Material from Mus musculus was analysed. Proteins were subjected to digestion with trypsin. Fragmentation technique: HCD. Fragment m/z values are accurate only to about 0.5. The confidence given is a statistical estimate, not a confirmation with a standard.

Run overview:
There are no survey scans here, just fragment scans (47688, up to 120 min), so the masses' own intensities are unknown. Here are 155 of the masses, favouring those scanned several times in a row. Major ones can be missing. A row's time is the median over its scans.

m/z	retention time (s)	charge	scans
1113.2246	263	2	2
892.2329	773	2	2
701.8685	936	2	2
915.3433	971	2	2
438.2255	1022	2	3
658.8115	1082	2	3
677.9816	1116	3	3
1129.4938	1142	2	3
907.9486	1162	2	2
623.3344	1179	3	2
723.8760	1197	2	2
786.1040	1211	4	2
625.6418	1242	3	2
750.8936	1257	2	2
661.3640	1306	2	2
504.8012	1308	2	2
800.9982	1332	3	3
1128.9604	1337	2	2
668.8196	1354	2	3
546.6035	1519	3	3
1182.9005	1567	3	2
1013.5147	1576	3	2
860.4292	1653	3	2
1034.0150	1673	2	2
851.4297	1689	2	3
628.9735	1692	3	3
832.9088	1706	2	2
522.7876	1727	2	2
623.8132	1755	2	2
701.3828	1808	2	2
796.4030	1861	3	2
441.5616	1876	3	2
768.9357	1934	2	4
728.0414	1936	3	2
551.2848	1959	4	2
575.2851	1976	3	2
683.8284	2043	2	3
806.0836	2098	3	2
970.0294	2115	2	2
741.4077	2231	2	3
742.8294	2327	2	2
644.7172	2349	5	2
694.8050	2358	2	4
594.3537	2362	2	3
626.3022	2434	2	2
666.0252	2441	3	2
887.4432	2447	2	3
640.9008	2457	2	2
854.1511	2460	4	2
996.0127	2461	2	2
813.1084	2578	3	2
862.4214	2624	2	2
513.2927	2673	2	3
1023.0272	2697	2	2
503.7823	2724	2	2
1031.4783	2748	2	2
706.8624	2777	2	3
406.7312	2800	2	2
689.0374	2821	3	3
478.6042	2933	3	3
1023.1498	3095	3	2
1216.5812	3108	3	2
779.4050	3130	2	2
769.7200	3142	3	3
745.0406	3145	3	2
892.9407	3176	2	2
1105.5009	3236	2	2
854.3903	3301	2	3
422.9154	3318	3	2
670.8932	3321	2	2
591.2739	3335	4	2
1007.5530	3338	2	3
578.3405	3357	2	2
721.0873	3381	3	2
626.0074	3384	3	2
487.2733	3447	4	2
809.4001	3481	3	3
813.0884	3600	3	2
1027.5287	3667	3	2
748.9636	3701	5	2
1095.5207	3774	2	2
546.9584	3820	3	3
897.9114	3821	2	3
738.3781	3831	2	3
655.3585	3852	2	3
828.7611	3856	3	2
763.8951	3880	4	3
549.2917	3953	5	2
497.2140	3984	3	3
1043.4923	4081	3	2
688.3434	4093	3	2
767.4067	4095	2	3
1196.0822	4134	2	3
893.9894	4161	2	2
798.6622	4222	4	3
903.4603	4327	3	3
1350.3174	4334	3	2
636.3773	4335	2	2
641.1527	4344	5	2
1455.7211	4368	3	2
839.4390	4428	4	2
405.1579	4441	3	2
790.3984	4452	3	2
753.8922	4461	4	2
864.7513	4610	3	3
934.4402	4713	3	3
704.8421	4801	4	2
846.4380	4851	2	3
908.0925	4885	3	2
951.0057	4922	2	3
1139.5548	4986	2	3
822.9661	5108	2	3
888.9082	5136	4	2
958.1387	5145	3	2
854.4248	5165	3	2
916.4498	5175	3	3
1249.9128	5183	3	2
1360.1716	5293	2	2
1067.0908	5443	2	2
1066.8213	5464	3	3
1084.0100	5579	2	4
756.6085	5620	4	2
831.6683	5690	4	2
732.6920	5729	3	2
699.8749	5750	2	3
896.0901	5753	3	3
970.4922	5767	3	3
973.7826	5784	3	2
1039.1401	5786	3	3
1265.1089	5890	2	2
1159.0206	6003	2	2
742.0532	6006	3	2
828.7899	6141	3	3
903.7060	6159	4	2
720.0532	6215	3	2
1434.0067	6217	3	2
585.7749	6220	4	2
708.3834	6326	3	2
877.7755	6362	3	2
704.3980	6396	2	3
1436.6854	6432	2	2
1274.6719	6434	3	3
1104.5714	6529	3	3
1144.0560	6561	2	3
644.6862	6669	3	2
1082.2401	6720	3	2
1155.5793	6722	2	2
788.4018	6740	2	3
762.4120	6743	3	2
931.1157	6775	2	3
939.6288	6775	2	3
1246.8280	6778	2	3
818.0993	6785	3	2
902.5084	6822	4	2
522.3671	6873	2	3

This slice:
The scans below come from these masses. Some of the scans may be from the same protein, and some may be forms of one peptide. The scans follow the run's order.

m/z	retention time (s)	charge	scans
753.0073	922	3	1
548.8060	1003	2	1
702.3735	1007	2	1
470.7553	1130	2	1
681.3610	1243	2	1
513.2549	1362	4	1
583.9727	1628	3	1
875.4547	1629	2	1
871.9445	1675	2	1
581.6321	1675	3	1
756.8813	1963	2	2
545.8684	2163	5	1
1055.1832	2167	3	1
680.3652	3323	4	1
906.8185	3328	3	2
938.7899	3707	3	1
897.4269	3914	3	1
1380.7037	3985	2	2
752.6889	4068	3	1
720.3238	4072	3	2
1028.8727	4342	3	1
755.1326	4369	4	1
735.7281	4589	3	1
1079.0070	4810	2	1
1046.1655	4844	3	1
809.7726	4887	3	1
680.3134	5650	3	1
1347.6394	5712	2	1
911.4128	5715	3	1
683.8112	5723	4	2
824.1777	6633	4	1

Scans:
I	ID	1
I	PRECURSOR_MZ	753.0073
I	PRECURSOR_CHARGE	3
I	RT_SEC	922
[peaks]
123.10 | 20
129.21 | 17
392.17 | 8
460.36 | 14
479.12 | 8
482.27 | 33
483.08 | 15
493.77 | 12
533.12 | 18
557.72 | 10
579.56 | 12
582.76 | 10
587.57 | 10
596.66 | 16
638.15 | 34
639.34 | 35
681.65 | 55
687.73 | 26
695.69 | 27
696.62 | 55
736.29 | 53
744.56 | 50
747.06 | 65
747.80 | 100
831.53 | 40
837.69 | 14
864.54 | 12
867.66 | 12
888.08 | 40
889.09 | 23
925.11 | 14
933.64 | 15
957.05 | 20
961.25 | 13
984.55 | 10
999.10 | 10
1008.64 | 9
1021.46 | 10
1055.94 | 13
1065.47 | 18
Peak annotations: 392.17 y4; 1065.47 y10; 533.12 y10++; 831.53 y15++; 888.08 y16++; 638.15 y17+++; 1021.46 y18++; 596.66 b10++; 696.62 b12++; 933.64 b16++; 999.10 b17++; 1055.94 b19++; 129.21 y1-H2O; 747.06 p-H2O+++
Putative IDs:
1. SEEHIDSKEHAKESEEMGGK - probable
From: Microtubule-associated protein 2 (Map2, P20357)

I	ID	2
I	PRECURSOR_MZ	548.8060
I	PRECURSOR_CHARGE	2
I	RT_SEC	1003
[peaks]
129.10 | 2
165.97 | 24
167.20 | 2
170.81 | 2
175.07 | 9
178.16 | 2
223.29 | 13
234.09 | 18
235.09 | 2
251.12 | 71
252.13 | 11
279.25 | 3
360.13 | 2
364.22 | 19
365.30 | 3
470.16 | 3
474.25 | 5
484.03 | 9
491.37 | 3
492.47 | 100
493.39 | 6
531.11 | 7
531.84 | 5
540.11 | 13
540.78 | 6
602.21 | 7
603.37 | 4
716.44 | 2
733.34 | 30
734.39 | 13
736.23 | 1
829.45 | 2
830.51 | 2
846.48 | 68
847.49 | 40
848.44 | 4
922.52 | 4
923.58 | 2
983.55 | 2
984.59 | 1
Peak annotations: 175.07 y1; 360.13 y3; 474.25 y4; 602.21 y5; 733.34 y6; 846.48 y7; 492.47 y8++; 251.12 b2; 364.22 b3; 922.52 b8; 829.45 y7-NH3; 234.09 b2-NH3; 223.29 a2; 540.11 p-H2O++; 365.30 b3 iso1; 734.39 y6 iso1; 847.49 y7 iso1; 923.58 b8 iso1
Putative IDs:
1. IHLMQNGKR - confident
From: Synaptotagmin-1 (Syt1, P46096) (or a close relative)

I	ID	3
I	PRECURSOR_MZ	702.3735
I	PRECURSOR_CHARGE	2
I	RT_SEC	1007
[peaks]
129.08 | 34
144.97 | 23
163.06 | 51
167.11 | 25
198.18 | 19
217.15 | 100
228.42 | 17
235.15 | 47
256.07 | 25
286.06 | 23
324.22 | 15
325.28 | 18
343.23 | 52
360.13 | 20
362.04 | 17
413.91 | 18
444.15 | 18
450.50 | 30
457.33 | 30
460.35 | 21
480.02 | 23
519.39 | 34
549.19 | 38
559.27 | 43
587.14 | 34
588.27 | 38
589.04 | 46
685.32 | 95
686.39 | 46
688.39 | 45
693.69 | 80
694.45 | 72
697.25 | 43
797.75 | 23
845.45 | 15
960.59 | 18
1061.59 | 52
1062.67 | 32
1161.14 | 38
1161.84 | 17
Peak annotations: 460.35 y4; 588.27 y5; 845.45 y8; 960.59 y9; 1061.59 y10; 343.23 b3; 444.15 b4; 559.27 b5; 129.08 y1-H2O; 325.28 b3-H2O; 693.69 p-H2O++; 1062.67 y10 iso1
Putative IDs:
1. DKVTDGISKSPEK - probable
From: Microtubule-associated protein 2 (Map2, P20357)

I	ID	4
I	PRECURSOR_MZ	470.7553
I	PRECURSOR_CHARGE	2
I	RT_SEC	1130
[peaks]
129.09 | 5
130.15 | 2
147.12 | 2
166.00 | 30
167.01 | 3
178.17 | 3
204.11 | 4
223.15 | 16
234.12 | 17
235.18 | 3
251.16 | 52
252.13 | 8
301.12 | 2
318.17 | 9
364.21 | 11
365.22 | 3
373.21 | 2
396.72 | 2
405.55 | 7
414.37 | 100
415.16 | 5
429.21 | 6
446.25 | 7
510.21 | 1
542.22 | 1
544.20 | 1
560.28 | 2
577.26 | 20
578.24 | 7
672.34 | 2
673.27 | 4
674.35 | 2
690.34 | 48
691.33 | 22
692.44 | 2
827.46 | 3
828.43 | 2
Relative to scan 2, the neutral mass is about 156.10 Da lighter. The peaks in common include scan 2's b2 and b3. Shifted by that mass: that scan's y3 to 204.11 (y2 here), y4 to 318.17 (y3 here), y5 to 446.25 (y4 here), y6 to 577.26 (y5 here), y7 to 690.34 (y6 here).
Peak annotations: 147.12 y1; 204.11 y2; 318.17 y3; 446.25 y4; 577.26 y5; 690.34 y6; 827.46 y7; 414.37 y7++; 251.16 b2; 364.21 b3; 129.09 y1-H2O; 301.12 y3-NH3; 429.21 y4-NH3; 560.28 y5-NH3; 673.27 y6-NH3; 234.12 b2-NH3; 223.15 a2; 365.22 b3 iso1; 578.24 y5 iso1; 691.33 y6 iso1; 828.43 y7 iso1
Putative IDs:
1. IHLMQNGK - confident
From: Synaptotagmin-1 (Syt1, P46096) (or a close relative)

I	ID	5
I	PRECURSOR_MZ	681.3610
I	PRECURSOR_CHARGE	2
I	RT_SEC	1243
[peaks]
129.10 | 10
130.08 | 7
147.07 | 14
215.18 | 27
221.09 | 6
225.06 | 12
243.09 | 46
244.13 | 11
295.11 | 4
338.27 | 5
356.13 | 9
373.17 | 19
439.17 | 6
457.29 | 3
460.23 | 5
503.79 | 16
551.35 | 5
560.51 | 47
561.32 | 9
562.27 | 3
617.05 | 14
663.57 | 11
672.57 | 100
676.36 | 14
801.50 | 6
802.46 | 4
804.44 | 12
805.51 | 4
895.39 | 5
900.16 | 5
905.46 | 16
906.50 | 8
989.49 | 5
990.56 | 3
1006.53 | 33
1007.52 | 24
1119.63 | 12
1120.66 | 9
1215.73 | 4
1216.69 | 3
Peak annotations: 147.07 y1; 373.17 y3; 460.23 y4; 561.32 y5; 676.36 y6; 804.44 y7; 905.46 y8; 1006.53 y9; 503.79 y9++; 1119.63 y10; 560.51 y10++; 617.05 y11++; 243.09 b2; 457.29 b4; 801.50 b7; 129.10 y1-H2O; 551.35 y10-H2O++; 225.06 b2-H2O; 338.27 b3-H2O; 439.17 b4-H2O; 215.18 a2; 356.13 b3 or y3-NH3; 672.57 p-H2O++; 562.27 y5 iso1; 805.51 y7 iso1; 906.50 y8 iso1; 1007.52 y9 iso1; 1120.66 y10 iso1
Putative IDs:
1. ELITTKDTSPEK - confident
From: Microtubule-associated protein 2 (Map2, P20357)

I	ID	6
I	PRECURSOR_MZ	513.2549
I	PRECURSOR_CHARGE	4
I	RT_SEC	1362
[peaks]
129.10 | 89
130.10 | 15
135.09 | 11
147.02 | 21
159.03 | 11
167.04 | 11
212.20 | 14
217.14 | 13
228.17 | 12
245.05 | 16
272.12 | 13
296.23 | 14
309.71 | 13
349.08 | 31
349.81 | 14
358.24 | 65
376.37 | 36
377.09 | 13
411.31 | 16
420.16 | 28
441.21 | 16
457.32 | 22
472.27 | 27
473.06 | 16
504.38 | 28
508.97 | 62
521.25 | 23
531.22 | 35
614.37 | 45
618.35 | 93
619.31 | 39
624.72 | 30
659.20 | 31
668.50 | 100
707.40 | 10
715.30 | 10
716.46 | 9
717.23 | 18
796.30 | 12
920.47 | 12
Peak annotations: 147.02 y1; 167.04 y3++; 420.16 y4; 521.25 y5; 618.35 y6; 309.71 y6++; 715.30 y7; 358.24 y7++; 228.17 b2; 472.27 b4; 920.47 b8; 624.72 b11++; 668.50 b12++; 717.23 b13++; 129.10 y1-H2O; 245.05 y2-NH3; 707.40 y14-H2O++; 508.97 p-H2O++++
Putative IDs:
1. VKDEFTAEKEASPPTSADK - confident
From: Microtubule-associated protein 2 (Map2, P20357)

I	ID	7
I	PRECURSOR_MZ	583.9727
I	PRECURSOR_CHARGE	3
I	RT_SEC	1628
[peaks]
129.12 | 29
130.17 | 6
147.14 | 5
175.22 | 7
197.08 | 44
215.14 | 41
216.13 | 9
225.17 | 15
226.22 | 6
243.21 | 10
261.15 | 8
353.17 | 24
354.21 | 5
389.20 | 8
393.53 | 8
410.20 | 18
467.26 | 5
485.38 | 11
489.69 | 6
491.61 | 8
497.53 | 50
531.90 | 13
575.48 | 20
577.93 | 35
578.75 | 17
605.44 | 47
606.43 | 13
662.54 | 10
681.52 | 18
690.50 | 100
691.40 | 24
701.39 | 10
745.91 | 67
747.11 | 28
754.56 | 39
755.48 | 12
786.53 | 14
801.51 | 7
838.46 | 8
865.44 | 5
Peak annotations: 147.14 y1; 261.15 y2; 389.20 y3; 575.48 y5; 467.26 y8++; 531.90 y9++; 605.44 y10++; 690.50 y12++; 754.56 y13++; 243.21 b2; 497.53 b13+++; 129.12 y1-H2O; 225.17 b2-H2O; 353.17 b3-H2O; 410.20 b4-H2O; 215.14 a2; 681.52 b12++ or y12-H2O++; 577.93 p-H2O+++
Putative IDs:
1. EIQGLFEEKTADKNK - confident
From: Microtubule-associated protein 2 (Map2, P20357)

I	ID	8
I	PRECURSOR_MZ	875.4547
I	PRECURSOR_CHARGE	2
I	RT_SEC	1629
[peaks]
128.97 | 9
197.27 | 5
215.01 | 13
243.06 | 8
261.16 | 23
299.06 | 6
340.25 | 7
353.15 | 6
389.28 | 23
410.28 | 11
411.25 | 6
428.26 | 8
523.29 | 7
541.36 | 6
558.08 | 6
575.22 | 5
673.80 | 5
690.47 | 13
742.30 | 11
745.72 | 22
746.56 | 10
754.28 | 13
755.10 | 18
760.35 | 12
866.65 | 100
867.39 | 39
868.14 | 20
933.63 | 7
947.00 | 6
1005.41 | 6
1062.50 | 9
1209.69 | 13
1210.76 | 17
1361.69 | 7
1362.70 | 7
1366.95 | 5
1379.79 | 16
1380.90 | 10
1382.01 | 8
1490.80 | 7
Same neutral mass as scan 7, in a different charge state and at about the same time. The peaks in common include scan 7's y2, y3, y5, y12++ and y13++.
Peak annotations: 261.16 y2; 389.28 y3; 575.22 y5; 933.63 y8; 1062.50 y9; 1209.69 y10; 1379.79 y12; 690.47 y12++; 754.28 y13++; 428.26 b4; 541.36 b5; 1490.80 y13-NH3; 353.15 b3-H2O; 410.28 b4-H2O; 523.29 b5-H2O; 866.65 p-H2O++; 867.39 p-NH3++; 1380.90 y12 iso1
Putative IDs:
1. EIQGLFEEKTADKNK - confident
From: Microtubule-associated protein 2 (Map2, P20357)

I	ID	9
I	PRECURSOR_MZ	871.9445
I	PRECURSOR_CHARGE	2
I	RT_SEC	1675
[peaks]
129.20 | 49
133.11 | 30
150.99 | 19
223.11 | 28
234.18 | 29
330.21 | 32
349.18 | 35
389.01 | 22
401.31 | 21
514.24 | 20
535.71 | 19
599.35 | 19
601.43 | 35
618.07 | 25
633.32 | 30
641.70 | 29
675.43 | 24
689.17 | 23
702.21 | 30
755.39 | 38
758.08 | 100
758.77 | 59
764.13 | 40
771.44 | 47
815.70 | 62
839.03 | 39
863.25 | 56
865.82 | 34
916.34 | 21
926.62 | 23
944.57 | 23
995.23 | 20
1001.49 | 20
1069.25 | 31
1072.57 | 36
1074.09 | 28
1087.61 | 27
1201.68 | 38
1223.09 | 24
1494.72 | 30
Peak annotations: 234.18 y2; 349.18 y3; 599.35 y5; 944.57 y8; 1072.57 y9; 1201.68 y10; 601.43 y10++; 758.08 y13++; 815.70 y14++; 330.21 b3; 755.39 b13++; 129.20 y1-H2O; 401.31 a4; 514.24 a5; 863.25 p-H2O++
Putative IDs:
1. LDTVLEKSEEHIDSK - confident
From: Microtubule-associated protein 2 (Map2, P20357)

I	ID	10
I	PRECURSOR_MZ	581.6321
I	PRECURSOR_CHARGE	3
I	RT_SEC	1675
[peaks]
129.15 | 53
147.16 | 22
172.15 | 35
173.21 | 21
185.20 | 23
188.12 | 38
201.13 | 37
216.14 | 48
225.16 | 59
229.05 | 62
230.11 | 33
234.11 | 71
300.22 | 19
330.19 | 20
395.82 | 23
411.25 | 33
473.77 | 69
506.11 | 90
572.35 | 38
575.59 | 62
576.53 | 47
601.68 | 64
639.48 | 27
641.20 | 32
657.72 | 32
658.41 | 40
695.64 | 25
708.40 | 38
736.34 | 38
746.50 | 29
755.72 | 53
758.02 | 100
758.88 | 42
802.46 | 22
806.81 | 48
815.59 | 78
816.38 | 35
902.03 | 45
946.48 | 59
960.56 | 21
Same neutral mass as scan 9, at another charge and at about the same time. Recurring here: that scan's b3, b13++, y2, y10++, y13++ and y14++.
Peak annotations: 147.16 y1; 234.11 y2; 300.22 y5++; 601.68 y10++; 657.72 y11++; 758.02 y13++; 815.59 y14++; 229.05 b2; 330.19 b3; 641.20 b11++; 755.72 b13++; 129.15 y1-H2O; 746.50 b13-H2O++; 201.13 a2; 575.59 p-H2O+++
Putative IDs:
1. LDTVLEKSEEHIDSK - confident
From: Microtubule-associated protein 2 (Map2, P20357)

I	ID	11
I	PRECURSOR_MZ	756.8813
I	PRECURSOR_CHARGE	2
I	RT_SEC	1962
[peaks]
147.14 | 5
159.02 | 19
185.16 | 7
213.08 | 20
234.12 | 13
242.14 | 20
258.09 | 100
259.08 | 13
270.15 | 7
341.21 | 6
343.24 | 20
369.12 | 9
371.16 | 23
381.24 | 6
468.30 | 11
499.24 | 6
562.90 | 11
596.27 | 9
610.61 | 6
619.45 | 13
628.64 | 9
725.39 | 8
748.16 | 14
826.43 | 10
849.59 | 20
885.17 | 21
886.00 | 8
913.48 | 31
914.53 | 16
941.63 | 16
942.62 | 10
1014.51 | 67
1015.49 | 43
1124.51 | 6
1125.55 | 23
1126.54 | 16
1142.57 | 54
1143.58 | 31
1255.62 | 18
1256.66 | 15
Peak annotations: 147.14 y1; 234.12 y2; 381.24 y3; 468.30 y4; 596.27 y5; 725.39 y6; 826.43 y7; 913.48 y8; 1014.51 y9; 1142.57 y10; 1255.62 y11; 628.64 y11++; 159.02 b2; 258.09 b3; 371.16 b4; 499.24 b5; 1124.51 y10-H2O; 1125.55 y10-NH3; 562.90 y10-H2O++; 619.45 y11-H2O++; 343.24 a4; 748.16 p-H2O++; 914.53 y8 iso1; 1015.49 y9 iso1; 1126.54 y10-NH3 iso1; 1143.58 y10 iso1; 1256.66 y11 iso1
Putative IDs:
1. TGVIQTSTEQSFSK - confident
From: Microtubule-associated protein 2 (Map2, P20357)

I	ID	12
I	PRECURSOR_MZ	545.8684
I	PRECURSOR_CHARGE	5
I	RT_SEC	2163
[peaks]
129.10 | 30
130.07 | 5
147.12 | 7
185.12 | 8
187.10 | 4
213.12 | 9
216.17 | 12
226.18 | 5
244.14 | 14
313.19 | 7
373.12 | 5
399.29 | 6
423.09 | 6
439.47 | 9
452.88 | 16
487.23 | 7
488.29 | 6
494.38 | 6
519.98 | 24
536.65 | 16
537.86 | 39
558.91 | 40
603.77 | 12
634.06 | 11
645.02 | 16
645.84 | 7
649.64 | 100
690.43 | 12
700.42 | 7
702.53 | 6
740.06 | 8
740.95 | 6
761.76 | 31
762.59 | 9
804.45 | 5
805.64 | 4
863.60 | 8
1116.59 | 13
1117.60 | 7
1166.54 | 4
Peak annotations: 147.12 y1; 487.23 y4; 452.88 y8++; 1116.59 y10; 558.91 y10++; 700.42 y13++; 536.65 y15+++; 761.76 y21+++; 129.10 y1-H2O; 373.12 y3-NH3; 690.43 b13-H2O++; 244.14 y2-H2O or y4++; 1117.60 y10 iso1
Putative IDs:
1. MPSKPGEDFEHAALVPDTSKTPQDK - probable
From: Microtubule-associated protein 2 (Map2, P20357)

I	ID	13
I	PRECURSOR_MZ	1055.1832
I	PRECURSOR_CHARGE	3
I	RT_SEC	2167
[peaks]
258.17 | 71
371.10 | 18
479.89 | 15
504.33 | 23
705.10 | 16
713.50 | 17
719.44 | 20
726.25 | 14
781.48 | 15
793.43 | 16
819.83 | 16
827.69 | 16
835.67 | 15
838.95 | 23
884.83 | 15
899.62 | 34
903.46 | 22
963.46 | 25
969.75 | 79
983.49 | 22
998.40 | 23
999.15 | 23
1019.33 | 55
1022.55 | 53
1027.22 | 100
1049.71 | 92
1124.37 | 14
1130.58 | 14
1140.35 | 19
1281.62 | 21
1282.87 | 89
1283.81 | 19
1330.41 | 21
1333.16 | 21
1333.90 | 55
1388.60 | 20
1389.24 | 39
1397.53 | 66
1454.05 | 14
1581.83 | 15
Compared with scan 11, the neutral mass is about 1650.78 Da heavier. Recurring here: that scan's b3 and b4. Shifted by that mass, divided by the ion's charge: scan 11's y11++ to 1454.05 (y25++ here).
Peak annotations: 504.33 y4; 713.50 y12++; 835.67 y14++; 899.62 y15++; 1124.37 y19++; 1282.87 y22++; 1333.16 y23++; 1397.53 y24++; 1454.05 y25++; 969.75 y25+++; 258.17 b3; 371.10 b4; 998.40 b18++; 1330.41 b24++
Putative IDs:
1. TGVIQTSTEQSFSKEDQKGQEHTIDELK - probable
From: Microtubule-associated protein 2 (Map2, P20357)

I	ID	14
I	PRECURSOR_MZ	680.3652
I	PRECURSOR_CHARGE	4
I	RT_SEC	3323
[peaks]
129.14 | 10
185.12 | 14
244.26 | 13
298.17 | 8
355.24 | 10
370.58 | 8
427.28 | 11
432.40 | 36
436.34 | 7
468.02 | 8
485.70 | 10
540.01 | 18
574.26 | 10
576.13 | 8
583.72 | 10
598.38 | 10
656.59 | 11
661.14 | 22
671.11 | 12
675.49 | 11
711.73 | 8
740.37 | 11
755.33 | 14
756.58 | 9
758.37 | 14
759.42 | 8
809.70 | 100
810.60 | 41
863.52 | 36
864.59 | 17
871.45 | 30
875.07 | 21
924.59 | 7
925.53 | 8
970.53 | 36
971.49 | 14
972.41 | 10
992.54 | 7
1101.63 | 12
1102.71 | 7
Peak annotations: 244.26 y2; 598.38 y5; 863.52 y8; 432.40 y8++; 992.54 y9; 576.13 y11++; 661.14 y13++; 809.70 y16++; 540.01 y16+++; 875.07 y17++; 583.72 y17+++; 924.59 y18++; 574.26 b5; 758.37 b7; 871.45 b8; 436.34 b8++; 970.53 b9; 485.70 b9++; 1101.63 b10; 355.24 y3-H2O; 427.28 b4-H2O; 740.37 b7-H2O; 129.14 y1-H2O or b2++; 759.42 b7 iso1; 864.59 y8 iso1; 971.49 b9 iso1; 1102.71 b10 iso1
Putative IDs:
1. KQSTEPSIVMPSIGLSAEPPAPKEPK - confident
From: Microtubule-associated protein 2 (Map2, P20357)

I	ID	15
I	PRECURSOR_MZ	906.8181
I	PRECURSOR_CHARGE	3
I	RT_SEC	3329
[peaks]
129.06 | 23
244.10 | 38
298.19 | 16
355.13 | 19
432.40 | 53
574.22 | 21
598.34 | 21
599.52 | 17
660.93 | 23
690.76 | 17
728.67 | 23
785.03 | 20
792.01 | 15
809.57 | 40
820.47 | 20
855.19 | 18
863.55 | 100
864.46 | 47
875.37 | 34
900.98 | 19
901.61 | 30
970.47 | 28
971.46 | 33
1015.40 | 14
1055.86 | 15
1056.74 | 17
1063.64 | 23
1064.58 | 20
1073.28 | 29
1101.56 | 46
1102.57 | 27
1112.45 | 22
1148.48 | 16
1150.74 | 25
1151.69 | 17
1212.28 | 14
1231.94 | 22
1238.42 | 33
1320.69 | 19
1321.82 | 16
The same neutral mass as scan 14, in a different charge state and at about the same time. The peaks in common include that scan's b10, y2, y5, y8, y8++, y13++, y16++ and y17++.
Peak annotations: 244.10 y2; 598.34 y5; 863.55 y8; 432.40 y8++; 1063.64 y10; 1150.74 y11; 1320.69 y13; 660.93 y13++; 809.57 y16++; 875.37 y17++; 1073.28 y21++; 1231.94 y24++; 574.22 b5; 970.47 b9; 1101.56 b10; 728.67 b14++; 785.03 b15++; 1238.42 b24++; 355.13 y3-H2O; 690.76 b13-H2O++; 855.19 b17-H2O++; 129.06 y1-H2O or b2++; 900.98 p-H2O+++; 864.46 y8 iso1; 1064.58 y10 iso1; 1102.57 b10 iso1; 1151.69 y11 iso1; 1321.82 y13 iso1
Putative IDs:
1. KQSTEPSIVMPSIGLSAEPPAPKEPK - probable
From: Microtubule-associated protein 2 (Map2, P20357)

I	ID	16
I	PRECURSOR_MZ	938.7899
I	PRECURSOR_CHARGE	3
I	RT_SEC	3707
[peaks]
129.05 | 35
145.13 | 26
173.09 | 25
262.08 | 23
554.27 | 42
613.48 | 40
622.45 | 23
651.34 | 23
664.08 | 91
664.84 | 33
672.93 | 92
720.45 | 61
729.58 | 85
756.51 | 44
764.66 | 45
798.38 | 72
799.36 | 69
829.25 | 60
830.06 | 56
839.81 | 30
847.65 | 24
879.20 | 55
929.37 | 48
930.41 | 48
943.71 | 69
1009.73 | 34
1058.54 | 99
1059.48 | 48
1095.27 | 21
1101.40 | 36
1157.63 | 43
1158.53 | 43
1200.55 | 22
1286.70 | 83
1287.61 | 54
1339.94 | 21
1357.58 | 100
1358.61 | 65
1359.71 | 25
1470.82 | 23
Peak annotations: 262.08 y2; 554.27 y4; 798.38 y6; 929.37 y7; 1058.54 y8; 1157.63 y9; 1286.70 y10; 1357.58 y11; 1470.82 y12; 1200.55 y22++; 173.09 b2; 622.45 b13++; 672.93 b14++; 729.58 b15++; 829.25 b17++; 879.20 b18++; 943.71 b19++; 129.05 y1-H2O; 613.48 b13-H2O++; 664.08 b14-H2O++; 720.45 b15-H2O++; 145.13 a2; 1059.48 y8 iso1; 1287.61 y10 iso1; 1358.61 y11 iso1
Putative IDs:
1. TADKNKLEGAGSATIAEVEMPFYEDK - probable
From: Microtubule-associated protein 2 (Map2, P20357)

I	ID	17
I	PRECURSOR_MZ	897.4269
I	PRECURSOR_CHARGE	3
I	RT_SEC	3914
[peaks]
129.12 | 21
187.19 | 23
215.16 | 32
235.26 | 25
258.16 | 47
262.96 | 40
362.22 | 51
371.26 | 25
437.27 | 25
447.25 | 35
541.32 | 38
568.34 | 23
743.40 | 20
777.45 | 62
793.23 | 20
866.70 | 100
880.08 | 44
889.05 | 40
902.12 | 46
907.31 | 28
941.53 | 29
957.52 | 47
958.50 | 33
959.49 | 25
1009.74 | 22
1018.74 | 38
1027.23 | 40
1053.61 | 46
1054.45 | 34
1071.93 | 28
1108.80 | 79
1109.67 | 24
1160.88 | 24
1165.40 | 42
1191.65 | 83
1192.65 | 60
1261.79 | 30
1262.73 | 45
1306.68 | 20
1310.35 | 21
Peak annotations: 541.32 y5; 957.52 y9; 1191.65 y11; 1306.68 y12; 866.70 y16++; 902.12 y17++; 1009.74 y19++; 1053.61 y20++; 1160.88 y22++; 258.16 b2; 371.26 b3; 129.12 y1-H2O; 437.27 y4-NH3; 568.34 b5-NH3; 941.53 b9-H2O; 958.50 y9 iso1; 1192.65 y11 iso1
Putative IDs:
1. QELTLSSEAPQEADSFMGVESGHIK - probable
From: Microtubule-associated protein 2 (Map2, P20357)

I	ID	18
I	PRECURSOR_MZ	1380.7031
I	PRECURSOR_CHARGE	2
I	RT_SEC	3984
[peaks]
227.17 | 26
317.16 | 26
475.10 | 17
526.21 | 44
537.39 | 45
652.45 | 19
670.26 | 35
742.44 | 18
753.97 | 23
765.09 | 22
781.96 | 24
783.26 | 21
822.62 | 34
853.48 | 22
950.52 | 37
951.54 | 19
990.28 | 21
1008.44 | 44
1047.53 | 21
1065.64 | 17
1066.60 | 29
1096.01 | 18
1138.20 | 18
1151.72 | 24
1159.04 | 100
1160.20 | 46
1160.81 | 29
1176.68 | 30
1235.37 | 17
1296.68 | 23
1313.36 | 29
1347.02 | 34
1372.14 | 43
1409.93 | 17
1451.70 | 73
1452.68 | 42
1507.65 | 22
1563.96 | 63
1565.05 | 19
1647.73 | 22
Peak annotations: 537.39 y5; 822.62 y8; 950.52 y9; 1065.64 y10; 1563.96 y15; 1159.04 y22++; 670.26 b7; 1047.53 y10-H2O; 317.16 a4; 652.45 y6 or b7-H2O; 1372.14 p-H2O++; 1565.05 y15 iso1
Putative IDs:
1. GLSSVPEVAEVEPTTKADQGLDFAATK - probable
From: Microtubule-associated protein 2 (Map2, P20357)

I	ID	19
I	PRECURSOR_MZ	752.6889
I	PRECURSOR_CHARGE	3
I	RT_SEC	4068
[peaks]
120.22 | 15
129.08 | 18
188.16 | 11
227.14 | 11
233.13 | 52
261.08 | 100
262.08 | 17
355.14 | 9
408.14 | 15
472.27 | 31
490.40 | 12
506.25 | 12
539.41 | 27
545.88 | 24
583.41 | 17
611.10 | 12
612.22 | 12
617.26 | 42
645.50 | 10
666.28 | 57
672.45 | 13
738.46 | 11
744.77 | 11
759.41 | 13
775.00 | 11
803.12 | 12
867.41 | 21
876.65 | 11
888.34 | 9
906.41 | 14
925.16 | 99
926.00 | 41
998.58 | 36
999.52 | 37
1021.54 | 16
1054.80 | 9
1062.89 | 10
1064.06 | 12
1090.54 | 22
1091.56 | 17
Peak annotations: 188.16 y3++; 472.27 y4; 672.45 y6; 906.41 y8; 1090.54 y10; 545.88 y10++; 876.65 y15++; 925.16 y16++; 617.26 y16+++; 998.58 y17++; 666.28 y17+++; 1062.89 y18++; 261.08 b2; 408.14 b3; 129.08 y1-H2O; 888.34 y8-H2O; 803.12 y14-H2O++; 867.41 y15-H2O++; 233.13 a2; 120.22 F immonium; 1091.56 y10 iso1
Putative IDs:
1. MEFPEQEKFPSSFAEPLDK - confident
From: Microtubule-associated protein 2 (Map2, P20357)

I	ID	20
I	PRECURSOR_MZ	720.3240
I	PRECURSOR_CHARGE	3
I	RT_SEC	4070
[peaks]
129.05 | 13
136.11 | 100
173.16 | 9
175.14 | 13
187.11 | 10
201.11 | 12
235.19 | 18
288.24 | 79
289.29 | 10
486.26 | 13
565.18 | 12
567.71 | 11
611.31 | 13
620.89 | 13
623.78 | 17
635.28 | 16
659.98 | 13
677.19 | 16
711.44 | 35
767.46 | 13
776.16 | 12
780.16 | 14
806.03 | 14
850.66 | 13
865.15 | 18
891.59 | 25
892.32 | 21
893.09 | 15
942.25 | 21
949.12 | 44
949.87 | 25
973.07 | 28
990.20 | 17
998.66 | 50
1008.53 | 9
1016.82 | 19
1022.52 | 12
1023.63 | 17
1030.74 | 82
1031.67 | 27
Peak annotations: 175.14 y1; 865.15 y16++; 942.25 y18++; 850.66 b16++; 611.31 y6-H2O
Putative IDs:
1. FEPGM[+15.9949]HEQQGGSNDIGGINR - probable
From: Transmembrane protein 132B (Tmem132b, F7BAB2)

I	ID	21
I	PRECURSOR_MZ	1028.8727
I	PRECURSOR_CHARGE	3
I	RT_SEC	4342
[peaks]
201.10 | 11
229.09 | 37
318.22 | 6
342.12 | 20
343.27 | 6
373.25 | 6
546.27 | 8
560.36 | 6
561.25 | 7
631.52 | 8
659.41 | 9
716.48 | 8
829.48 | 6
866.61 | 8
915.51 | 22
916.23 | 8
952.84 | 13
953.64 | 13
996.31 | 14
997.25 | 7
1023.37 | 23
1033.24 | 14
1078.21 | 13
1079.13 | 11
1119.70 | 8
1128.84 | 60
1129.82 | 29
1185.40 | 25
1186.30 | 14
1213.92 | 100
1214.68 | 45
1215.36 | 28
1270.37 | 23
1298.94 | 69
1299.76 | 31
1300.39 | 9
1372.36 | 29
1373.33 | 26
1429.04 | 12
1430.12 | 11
Against scan 5, the neutral mass is about 1722.89 Da heavier. Shared peaks include that scan's y3, y5 and y10.
Peak annotations: 373.25 y3; 561.25 y5; 1119.70 y10; 1078.21 y19++; 1128.84 y20++; 1185.40 y21++; 1213.92 y22++; 1270.37 y23++; 1298.94 y24++; 1372.36 y25++; 915.51 y25+++; 1429.04 y26++; 952.84 y26+++; 229.09 b2; 342.12 b3; 546.27 b5; 659.41 b6; 716.48 b7; 829.48 b8; 201.10 a2; 996.31 y18++ or y27+++
Putative IDs:
1. VELFGLGITYDQASTKELITTKDTSPEK - probable
From: Microtubule-associated protein 2 (Map2, P20357)

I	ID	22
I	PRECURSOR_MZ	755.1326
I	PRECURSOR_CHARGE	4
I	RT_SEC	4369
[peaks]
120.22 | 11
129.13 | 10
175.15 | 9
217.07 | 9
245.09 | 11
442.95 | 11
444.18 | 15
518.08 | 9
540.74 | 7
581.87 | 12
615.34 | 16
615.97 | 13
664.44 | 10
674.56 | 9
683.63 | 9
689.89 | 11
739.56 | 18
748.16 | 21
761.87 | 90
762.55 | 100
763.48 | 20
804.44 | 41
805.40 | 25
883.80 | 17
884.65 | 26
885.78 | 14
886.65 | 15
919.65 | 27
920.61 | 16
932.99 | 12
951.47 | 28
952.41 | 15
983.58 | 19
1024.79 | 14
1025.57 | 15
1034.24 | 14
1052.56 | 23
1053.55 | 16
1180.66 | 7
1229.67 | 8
Peak annotations: 175.15 y1; 804.44 y7; 951.47 y8; 1052.56 y9; 1180.66 y10; 1229.67 b11; 615.34 b11++; 761.87 b14++; 540.74 b15+++; 919.65 b17++; 983.58 b18++; 1034.24 b19++; 689.89 b19+++; 739.56 y13-H2O++ or y20+++; 120.22 F immonium; 805.40 y7 iso1; 952.41 y8 iso1; 1053.55 y9 iso1
Putative IDs:
1. KDLQGMEGEKLPPVPFAQTFGTNLEDR - probable
From: Microtubule-associated protein 2 (Map2, P20357)

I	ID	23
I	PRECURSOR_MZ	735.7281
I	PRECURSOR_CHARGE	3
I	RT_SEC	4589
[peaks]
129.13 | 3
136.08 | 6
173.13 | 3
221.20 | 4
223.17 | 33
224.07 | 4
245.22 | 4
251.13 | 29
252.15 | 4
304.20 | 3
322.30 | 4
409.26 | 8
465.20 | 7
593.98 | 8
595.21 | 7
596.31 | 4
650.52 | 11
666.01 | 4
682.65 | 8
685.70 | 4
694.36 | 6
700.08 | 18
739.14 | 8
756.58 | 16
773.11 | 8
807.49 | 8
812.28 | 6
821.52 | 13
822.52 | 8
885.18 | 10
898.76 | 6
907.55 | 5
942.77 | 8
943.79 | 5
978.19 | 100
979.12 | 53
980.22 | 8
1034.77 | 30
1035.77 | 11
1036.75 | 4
Peak annotations: 409.26 y3; 694.36 y6; 807.49 y7; 885.18 y15++; 942.77 y16++; 978.19 y17++; 1034.77 y18++; 251.13 b2; 322.30 b3; 593.98 b10++; 650.52 b11++; 700.08 b12++; 756.58 b13++; 245.22 y2-NH3; 666.01 y12-H2O++; 304.20 b3-H2O; 223.17 a2; 136.08 Y immonium
Putative IDs:
1. HIADTYRVETLVLVADFSR - confident
From: Inactive hydroxysteroid dehydrogenase-like protein 1 (Hsdl1, Q8BTX9)

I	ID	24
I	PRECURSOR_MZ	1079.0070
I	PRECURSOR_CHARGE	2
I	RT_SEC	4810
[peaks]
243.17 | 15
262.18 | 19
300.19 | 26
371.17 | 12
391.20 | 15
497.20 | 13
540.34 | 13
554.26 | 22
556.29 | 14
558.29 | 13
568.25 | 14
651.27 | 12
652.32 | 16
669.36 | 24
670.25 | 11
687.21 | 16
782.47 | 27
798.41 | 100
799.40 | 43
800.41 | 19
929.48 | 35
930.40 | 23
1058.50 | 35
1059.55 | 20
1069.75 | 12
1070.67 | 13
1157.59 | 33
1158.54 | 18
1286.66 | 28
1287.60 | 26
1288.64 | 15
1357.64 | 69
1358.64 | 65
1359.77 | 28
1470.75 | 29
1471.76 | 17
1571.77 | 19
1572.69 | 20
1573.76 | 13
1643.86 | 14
Compared with scan 16, this peptide measures about 657.35 Da lighter. The peaks in common include that scan's y4, y6, y7, y8, y9, y10, y11 and y12.
Peak annotations: 262.18 y2; 391.20 y3; 554.26 y4; 798.41 y6; 929.48 y7; 1058.50 y8; 1157.59 y9; 1286.66 y10; 1357.64 y11; 1470.75 y12; 1571.77 y13; 243.17 b2; 300.19 b3; 371.17 b4; 800.41 b9; 497.20 b6-H2O; 568.25 b7-H2O; 669.36 b8-H2O; 782.47 b9-H2O; 558.29 a7; 670.25 b8-H2O iso1; 799.40 y6 iso1; 930.40 y7 iso1; 1059.55 y8 iso1; 1158.54 y9 iso1; 1287.60 y10 iso1; 1358.64 y11 iso1; 1471.76 y12 iso1; 1572.69 y13 iso1
Putative IDs:
1. LEGAGSATIAEVEMPFYEDK - confident
From: Microtubule-associated protein 2 (Map2, P20357)

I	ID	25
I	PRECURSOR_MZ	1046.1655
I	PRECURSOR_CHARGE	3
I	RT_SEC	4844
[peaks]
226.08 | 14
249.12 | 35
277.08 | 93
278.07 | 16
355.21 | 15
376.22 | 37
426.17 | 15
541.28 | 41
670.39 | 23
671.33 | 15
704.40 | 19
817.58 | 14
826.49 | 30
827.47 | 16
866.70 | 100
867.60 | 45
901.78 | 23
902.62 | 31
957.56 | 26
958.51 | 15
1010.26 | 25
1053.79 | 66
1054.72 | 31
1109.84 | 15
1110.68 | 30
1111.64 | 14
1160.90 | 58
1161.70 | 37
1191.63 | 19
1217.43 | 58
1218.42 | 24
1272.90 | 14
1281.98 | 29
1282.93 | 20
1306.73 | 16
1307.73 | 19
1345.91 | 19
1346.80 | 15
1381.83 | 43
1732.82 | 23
Against scan 17, this peptide measures about 446.22 Da heavier. Recurring here: that scan's y5, y9, y11, y12, y16++, y17++, y20++ and y22++. Shifted by that mass: that scan's b2 to 704.40 (b6 here), b3 to 817.58 (b7 here).
Peak annotations: 541.28 y5; 670.39 y6; 826.49 y8; 957.56 y9; 1191.63 y11; 1306.73 y12; 866.70 y16++; 901.78 y17++; 1010.26 y19++; 1053.79 y20++; 1109.84 y21++; 1160.90 y22++; 1217.43 y23++; 1281.98 y24++; 1345.91 y25++; 277.08 b2; 376.22 b3; 704.40 b6; 817.58 b7; 249.12 a2; 827.47 y8 iso1; 958.51 y9 iso1
Putative IDs:
1. FEVAQELTLSSEAPQEADSFMGVESGHIK - confident
From: Microtubule-associated protein 2 (Map2, P20357)

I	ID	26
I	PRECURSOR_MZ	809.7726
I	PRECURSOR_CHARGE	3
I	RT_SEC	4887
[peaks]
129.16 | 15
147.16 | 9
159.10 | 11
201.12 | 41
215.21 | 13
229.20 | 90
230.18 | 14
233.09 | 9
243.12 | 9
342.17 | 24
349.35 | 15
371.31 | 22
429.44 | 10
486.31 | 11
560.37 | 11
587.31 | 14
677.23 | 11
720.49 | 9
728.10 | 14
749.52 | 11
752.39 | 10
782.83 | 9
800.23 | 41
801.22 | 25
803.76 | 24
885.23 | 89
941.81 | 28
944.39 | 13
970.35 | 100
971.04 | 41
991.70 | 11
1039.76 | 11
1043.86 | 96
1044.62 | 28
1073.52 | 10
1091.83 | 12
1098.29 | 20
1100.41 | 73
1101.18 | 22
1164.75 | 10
Relative to scan 21, the neutral mass is about 657.30 Da lighter. Recurring here: that scan's b2 and b3. Shifted by that mass, divided by the ion's charge: scan 21's y19++ to 749.52 (y13++ here), y20++ to 800.23 (y14++ here), y22++ to 885.23 (y16++ here), y23++ to 941.81 (y17++ here), y24++ to 970.35 (y18++ here).
Peak annotations: 147.16 y1; 349.35 y3; 1091.83 y10; 749.52 y13++; 800.23 y14++; 885.23 y16++; 941.81 y17++; 970.35 y18++; 1043.86 y19++; 1100.41 y20++; 1164.75 y21++; 229.20 b2; 342.17 b3; 129.16 y1-H2O; 201.12 a2
Putative IDs:
1. VELFGLGITYDQASTKELITTK - confident
From: Microtubule-associated protein 2 (Map2, P20357)

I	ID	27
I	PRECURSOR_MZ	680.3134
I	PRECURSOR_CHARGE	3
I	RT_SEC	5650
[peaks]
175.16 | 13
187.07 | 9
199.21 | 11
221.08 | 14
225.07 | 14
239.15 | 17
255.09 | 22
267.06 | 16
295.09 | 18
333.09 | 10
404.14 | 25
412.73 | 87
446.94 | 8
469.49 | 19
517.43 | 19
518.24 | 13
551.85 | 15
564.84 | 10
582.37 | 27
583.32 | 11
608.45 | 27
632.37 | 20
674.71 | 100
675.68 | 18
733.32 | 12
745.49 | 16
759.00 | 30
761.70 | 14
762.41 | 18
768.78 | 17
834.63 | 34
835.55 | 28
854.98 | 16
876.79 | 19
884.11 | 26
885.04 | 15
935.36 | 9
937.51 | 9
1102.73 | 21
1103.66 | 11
Peak annotations: 175.16 y1; 333.09 y3; 404.14 y4; 517.43 y5; 632.37 y6; 745.49 y7; 876.79 y8; 1102.73 y10; 551.85 y10++; 608.45 y11++; 733.32 y13++; 768.78 y14++; 834.63 y15++; 884.11 y16++; 412.73 b8++; 937.51 b9; 469.49 b9++; 582.37 b11++; 674.71 p-H2O+++; 1103.66 y10 iso1
Putative IDs:
1. NGTVMAPDLPEMLDLAGTR + a calcium ion in place of two protons (+37.947 Da) (site open) - probable
From: Microtubule-associated protein 2 (Map2, P20357)

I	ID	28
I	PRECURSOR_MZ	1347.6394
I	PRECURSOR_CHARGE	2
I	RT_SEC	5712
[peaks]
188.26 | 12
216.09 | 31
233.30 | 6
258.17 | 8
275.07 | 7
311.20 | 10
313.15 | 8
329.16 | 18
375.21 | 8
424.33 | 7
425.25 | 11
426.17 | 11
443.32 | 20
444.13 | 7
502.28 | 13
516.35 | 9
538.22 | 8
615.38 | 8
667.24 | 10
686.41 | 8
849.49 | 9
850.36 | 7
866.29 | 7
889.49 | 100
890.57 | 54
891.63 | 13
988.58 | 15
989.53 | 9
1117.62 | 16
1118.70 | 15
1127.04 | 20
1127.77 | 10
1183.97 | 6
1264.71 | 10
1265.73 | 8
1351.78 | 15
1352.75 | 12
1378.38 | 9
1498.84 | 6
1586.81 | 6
Peak annotations: 275.07 y2; 516.35 y4; 889.49 y7; 988.58 y8; 1117.62 y9; 1264.71 y10; 1351.78 y11; 1498.84 y12; 216.09 b2; 329.16 b3; 443.32 b4; 866.29 b7; 258.17 y2-NH3; 311.20 b3-H2O; 425.25 b4-H2O; 426.17 b4-NH3; 686.41 b6-NH3; 849.49 b7-NH3; 188.26 a2; 444.13 b4 iso1; 890.57 y7 iso1; 989.53 y8 iso1; 1265.73 y10 iso1; 1352.75 y11 iso1
Putative IDs:
1. NTLNPYYNESFSFEVPFEQIQK - confident
From: Synaptotagmin-1 (Syt1, P46096)

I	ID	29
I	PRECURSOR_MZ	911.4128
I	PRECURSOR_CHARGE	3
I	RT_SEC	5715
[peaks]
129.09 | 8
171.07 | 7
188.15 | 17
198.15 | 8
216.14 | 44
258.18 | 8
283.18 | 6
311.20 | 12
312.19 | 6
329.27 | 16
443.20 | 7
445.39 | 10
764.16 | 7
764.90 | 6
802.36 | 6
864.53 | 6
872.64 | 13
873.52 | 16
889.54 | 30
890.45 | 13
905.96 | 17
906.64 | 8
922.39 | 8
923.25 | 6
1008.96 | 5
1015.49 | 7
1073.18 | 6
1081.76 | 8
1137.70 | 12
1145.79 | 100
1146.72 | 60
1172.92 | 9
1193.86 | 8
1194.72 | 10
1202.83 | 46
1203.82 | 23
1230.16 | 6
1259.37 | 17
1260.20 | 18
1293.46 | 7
Peak annotations: 889.54 y7; 445.39 y7++; 1015.49 y16++; 1145.79 y18++; 1202.83 y19++; 1259.37 y20++; 216.14 b2; 329.27 b3; 443.20 b4; 922.39 b15++; 1172.92 b19++; 1293.46 b21++; 129.09 y1-H2O; 258.18 y2-NH3; 1193.86 y19-H2O++; 198.15 b2-H2O; 311.20 b3-H2O; 188.15 a2; 872.64 y7-NH3 or b14++; 890.45 y7 iso1
Putative IDs:
1. NTLNPYYNESFSFEVPFEQIQK with a calcium ion in place of two protons (+37.947 Da); the site is not settled - possible
From: Synaptotagmin-1 (Syt1, P46096), if the peptide is right

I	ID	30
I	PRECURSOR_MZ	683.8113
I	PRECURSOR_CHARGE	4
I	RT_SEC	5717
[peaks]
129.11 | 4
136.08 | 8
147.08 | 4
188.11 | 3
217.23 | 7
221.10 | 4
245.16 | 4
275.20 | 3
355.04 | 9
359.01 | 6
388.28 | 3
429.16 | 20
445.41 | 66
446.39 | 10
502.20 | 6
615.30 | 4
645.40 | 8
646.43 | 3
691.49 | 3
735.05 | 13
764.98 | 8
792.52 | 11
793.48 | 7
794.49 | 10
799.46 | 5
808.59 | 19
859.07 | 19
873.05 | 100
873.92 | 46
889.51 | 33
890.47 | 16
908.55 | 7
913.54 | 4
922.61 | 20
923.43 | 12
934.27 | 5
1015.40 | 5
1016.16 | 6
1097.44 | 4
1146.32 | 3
Peak annotations: 147.08 y1; 275.20 y2; 388.28 y3; 645.40 y5; 792.52 y6; 889.51 y7; 445.41 y7++; 934.27 y15++; 1015.40 y16++; 691.49 b11++; 735.05 b12++; 808.59 b13++; 873.05 b14++; 922.61 b15++; 129.11 y1-H2O; 799.46 b13-H2O++; 913.54 b15-H2O++; 188.11 a2; 136.08 Y immonium; 646.43 y5 iso1; 890.47 y7 iso1
Putative IDs:
1. NTLNPYYNESFSFEVPFEQIQK + a calcium ion in place of two protons (+37.947 Da) (site open) - possible
From: Synaptotagmin-1 (Syt1, P46096), if the peptide is right

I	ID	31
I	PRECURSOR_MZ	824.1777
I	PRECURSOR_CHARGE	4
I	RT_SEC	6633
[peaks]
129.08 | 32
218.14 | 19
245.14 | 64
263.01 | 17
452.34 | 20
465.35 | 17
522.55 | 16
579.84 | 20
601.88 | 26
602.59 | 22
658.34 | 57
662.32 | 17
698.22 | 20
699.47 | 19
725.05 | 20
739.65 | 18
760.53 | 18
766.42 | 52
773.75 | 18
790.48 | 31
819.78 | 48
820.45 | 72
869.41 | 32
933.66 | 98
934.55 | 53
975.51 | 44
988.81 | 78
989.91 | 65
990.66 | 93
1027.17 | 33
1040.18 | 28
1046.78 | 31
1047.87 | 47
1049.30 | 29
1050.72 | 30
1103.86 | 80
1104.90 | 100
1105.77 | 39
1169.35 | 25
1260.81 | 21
Peak annotations: -
Putative IDs: no reliable match

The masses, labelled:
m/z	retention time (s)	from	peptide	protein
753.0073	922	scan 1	SEEHIDSKEHAKESEEMGGK	Map2
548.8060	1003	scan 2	IHLMQNGKR	Syt1 (or a close relative)
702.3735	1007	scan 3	DKVTDGISKSPEK	Map2
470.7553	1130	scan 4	IHLMQNGK	Syt1 (or a close relative)
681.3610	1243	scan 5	ELITTKDTSPEK	Map2
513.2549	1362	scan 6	VKDEFTAEKEASPPTSADK	Map2
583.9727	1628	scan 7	EIQGLFEEKTADKNK	Map2
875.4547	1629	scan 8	EIQGLFEEKTADKNK	Map2
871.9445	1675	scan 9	LDTVLEKSEEHIDSK	Map2
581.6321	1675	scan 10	LDTVLEKSEEHIDSK	Map2
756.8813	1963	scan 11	TGVIQTSTEQSFSK	Map2
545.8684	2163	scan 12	MPSKPGEDFEHAALVPDTSKTPQDK	Map2
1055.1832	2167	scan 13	TGVIQTSTEQSFSKEDQKGQEHTIDELK	Map2
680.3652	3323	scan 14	KQSTEPSIVMPSIGLSAEPPAPKEPK	Map2
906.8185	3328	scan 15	KQSTEPSIVMPSIGLSAEPPAPKEPK	Map2
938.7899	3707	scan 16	TADKNKLEGAGSATIAEVEMPFYEDK	Map2
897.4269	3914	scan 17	QELTLSSEAPQEADSFMGVESGHIK	Map2
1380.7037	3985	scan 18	GLSSVPEVAEVEPTTKADQGLDFAATK	Map2
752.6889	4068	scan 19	MEFPEQEKFPSSFAEPLDK	Map2
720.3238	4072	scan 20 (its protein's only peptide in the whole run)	FEPGM[+15.9949]HEQQGGSNDIGGINR	Tmem132b (rests on one peptide)
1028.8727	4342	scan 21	VELFGLGITYDQASTKELITTKDTSPEK	Map2
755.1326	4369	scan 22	KDLQGMEGEKLPPVPFAQTFGTNLEDR	Map2
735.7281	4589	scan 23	HIADTYRVETLVLVADFSR	Hsdl1
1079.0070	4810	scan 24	LEGAGSATIAEVEMPFYEDK	Map2
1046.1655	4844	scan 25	FEVAQELTLSSEAPQEADSFMGVESGHIK	Map2
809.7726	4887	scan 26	VELFGLGITYDQASTKELITTK	Map2
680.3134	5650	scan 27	NGTVMAPDLPEMLDLAGTR plus a calcium ion in place of two protons (+37.947 Da), site not determined	Map2
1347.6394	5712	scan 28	NTLNPYYNESFSFEVPFEQIQK	Syt1
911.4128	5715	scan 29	NTLNPYYNESFSFEVPFEQIQK with a calcium ion in place of two protons (+37.947 Da) (unlocalised) (only a guess)	Syt1, if the peptide is right
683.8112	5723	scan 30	NTLNPYYNESFSFEVPFEQIQK, carrying a calcium ion in place of two protons (+37.947 Da) at an undetermined site (only a guess)	Syt1, if the peptide is right
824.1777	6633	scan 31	unknown	-

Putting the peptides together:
- Scans 1, 3, 5, 6, 7, 8, 9, 10, 11, 12, 13, 14, 15, 16, 17, 18, 19, 21, 22, 24, 25, 26 and 27: 20 peptides of Microtubule-associated protein 2 (Map2, P20357). These scans cover residues 159-177, 184-261, 466-493, 530-564, 800-818, 927-945, 962-1016, 1020-1046, 1078-1106 and 1530-1542 of its 1828 residues.
- Scans 2, 4 and 28: 3 peptides of Synaptotagmin-1 (Syt1, P46096). These scans cover residues 314-322 and 333-354 of its 421 residues. 2 of the peptides could also come from a close relative. Scans 29 and 30 may belong here too.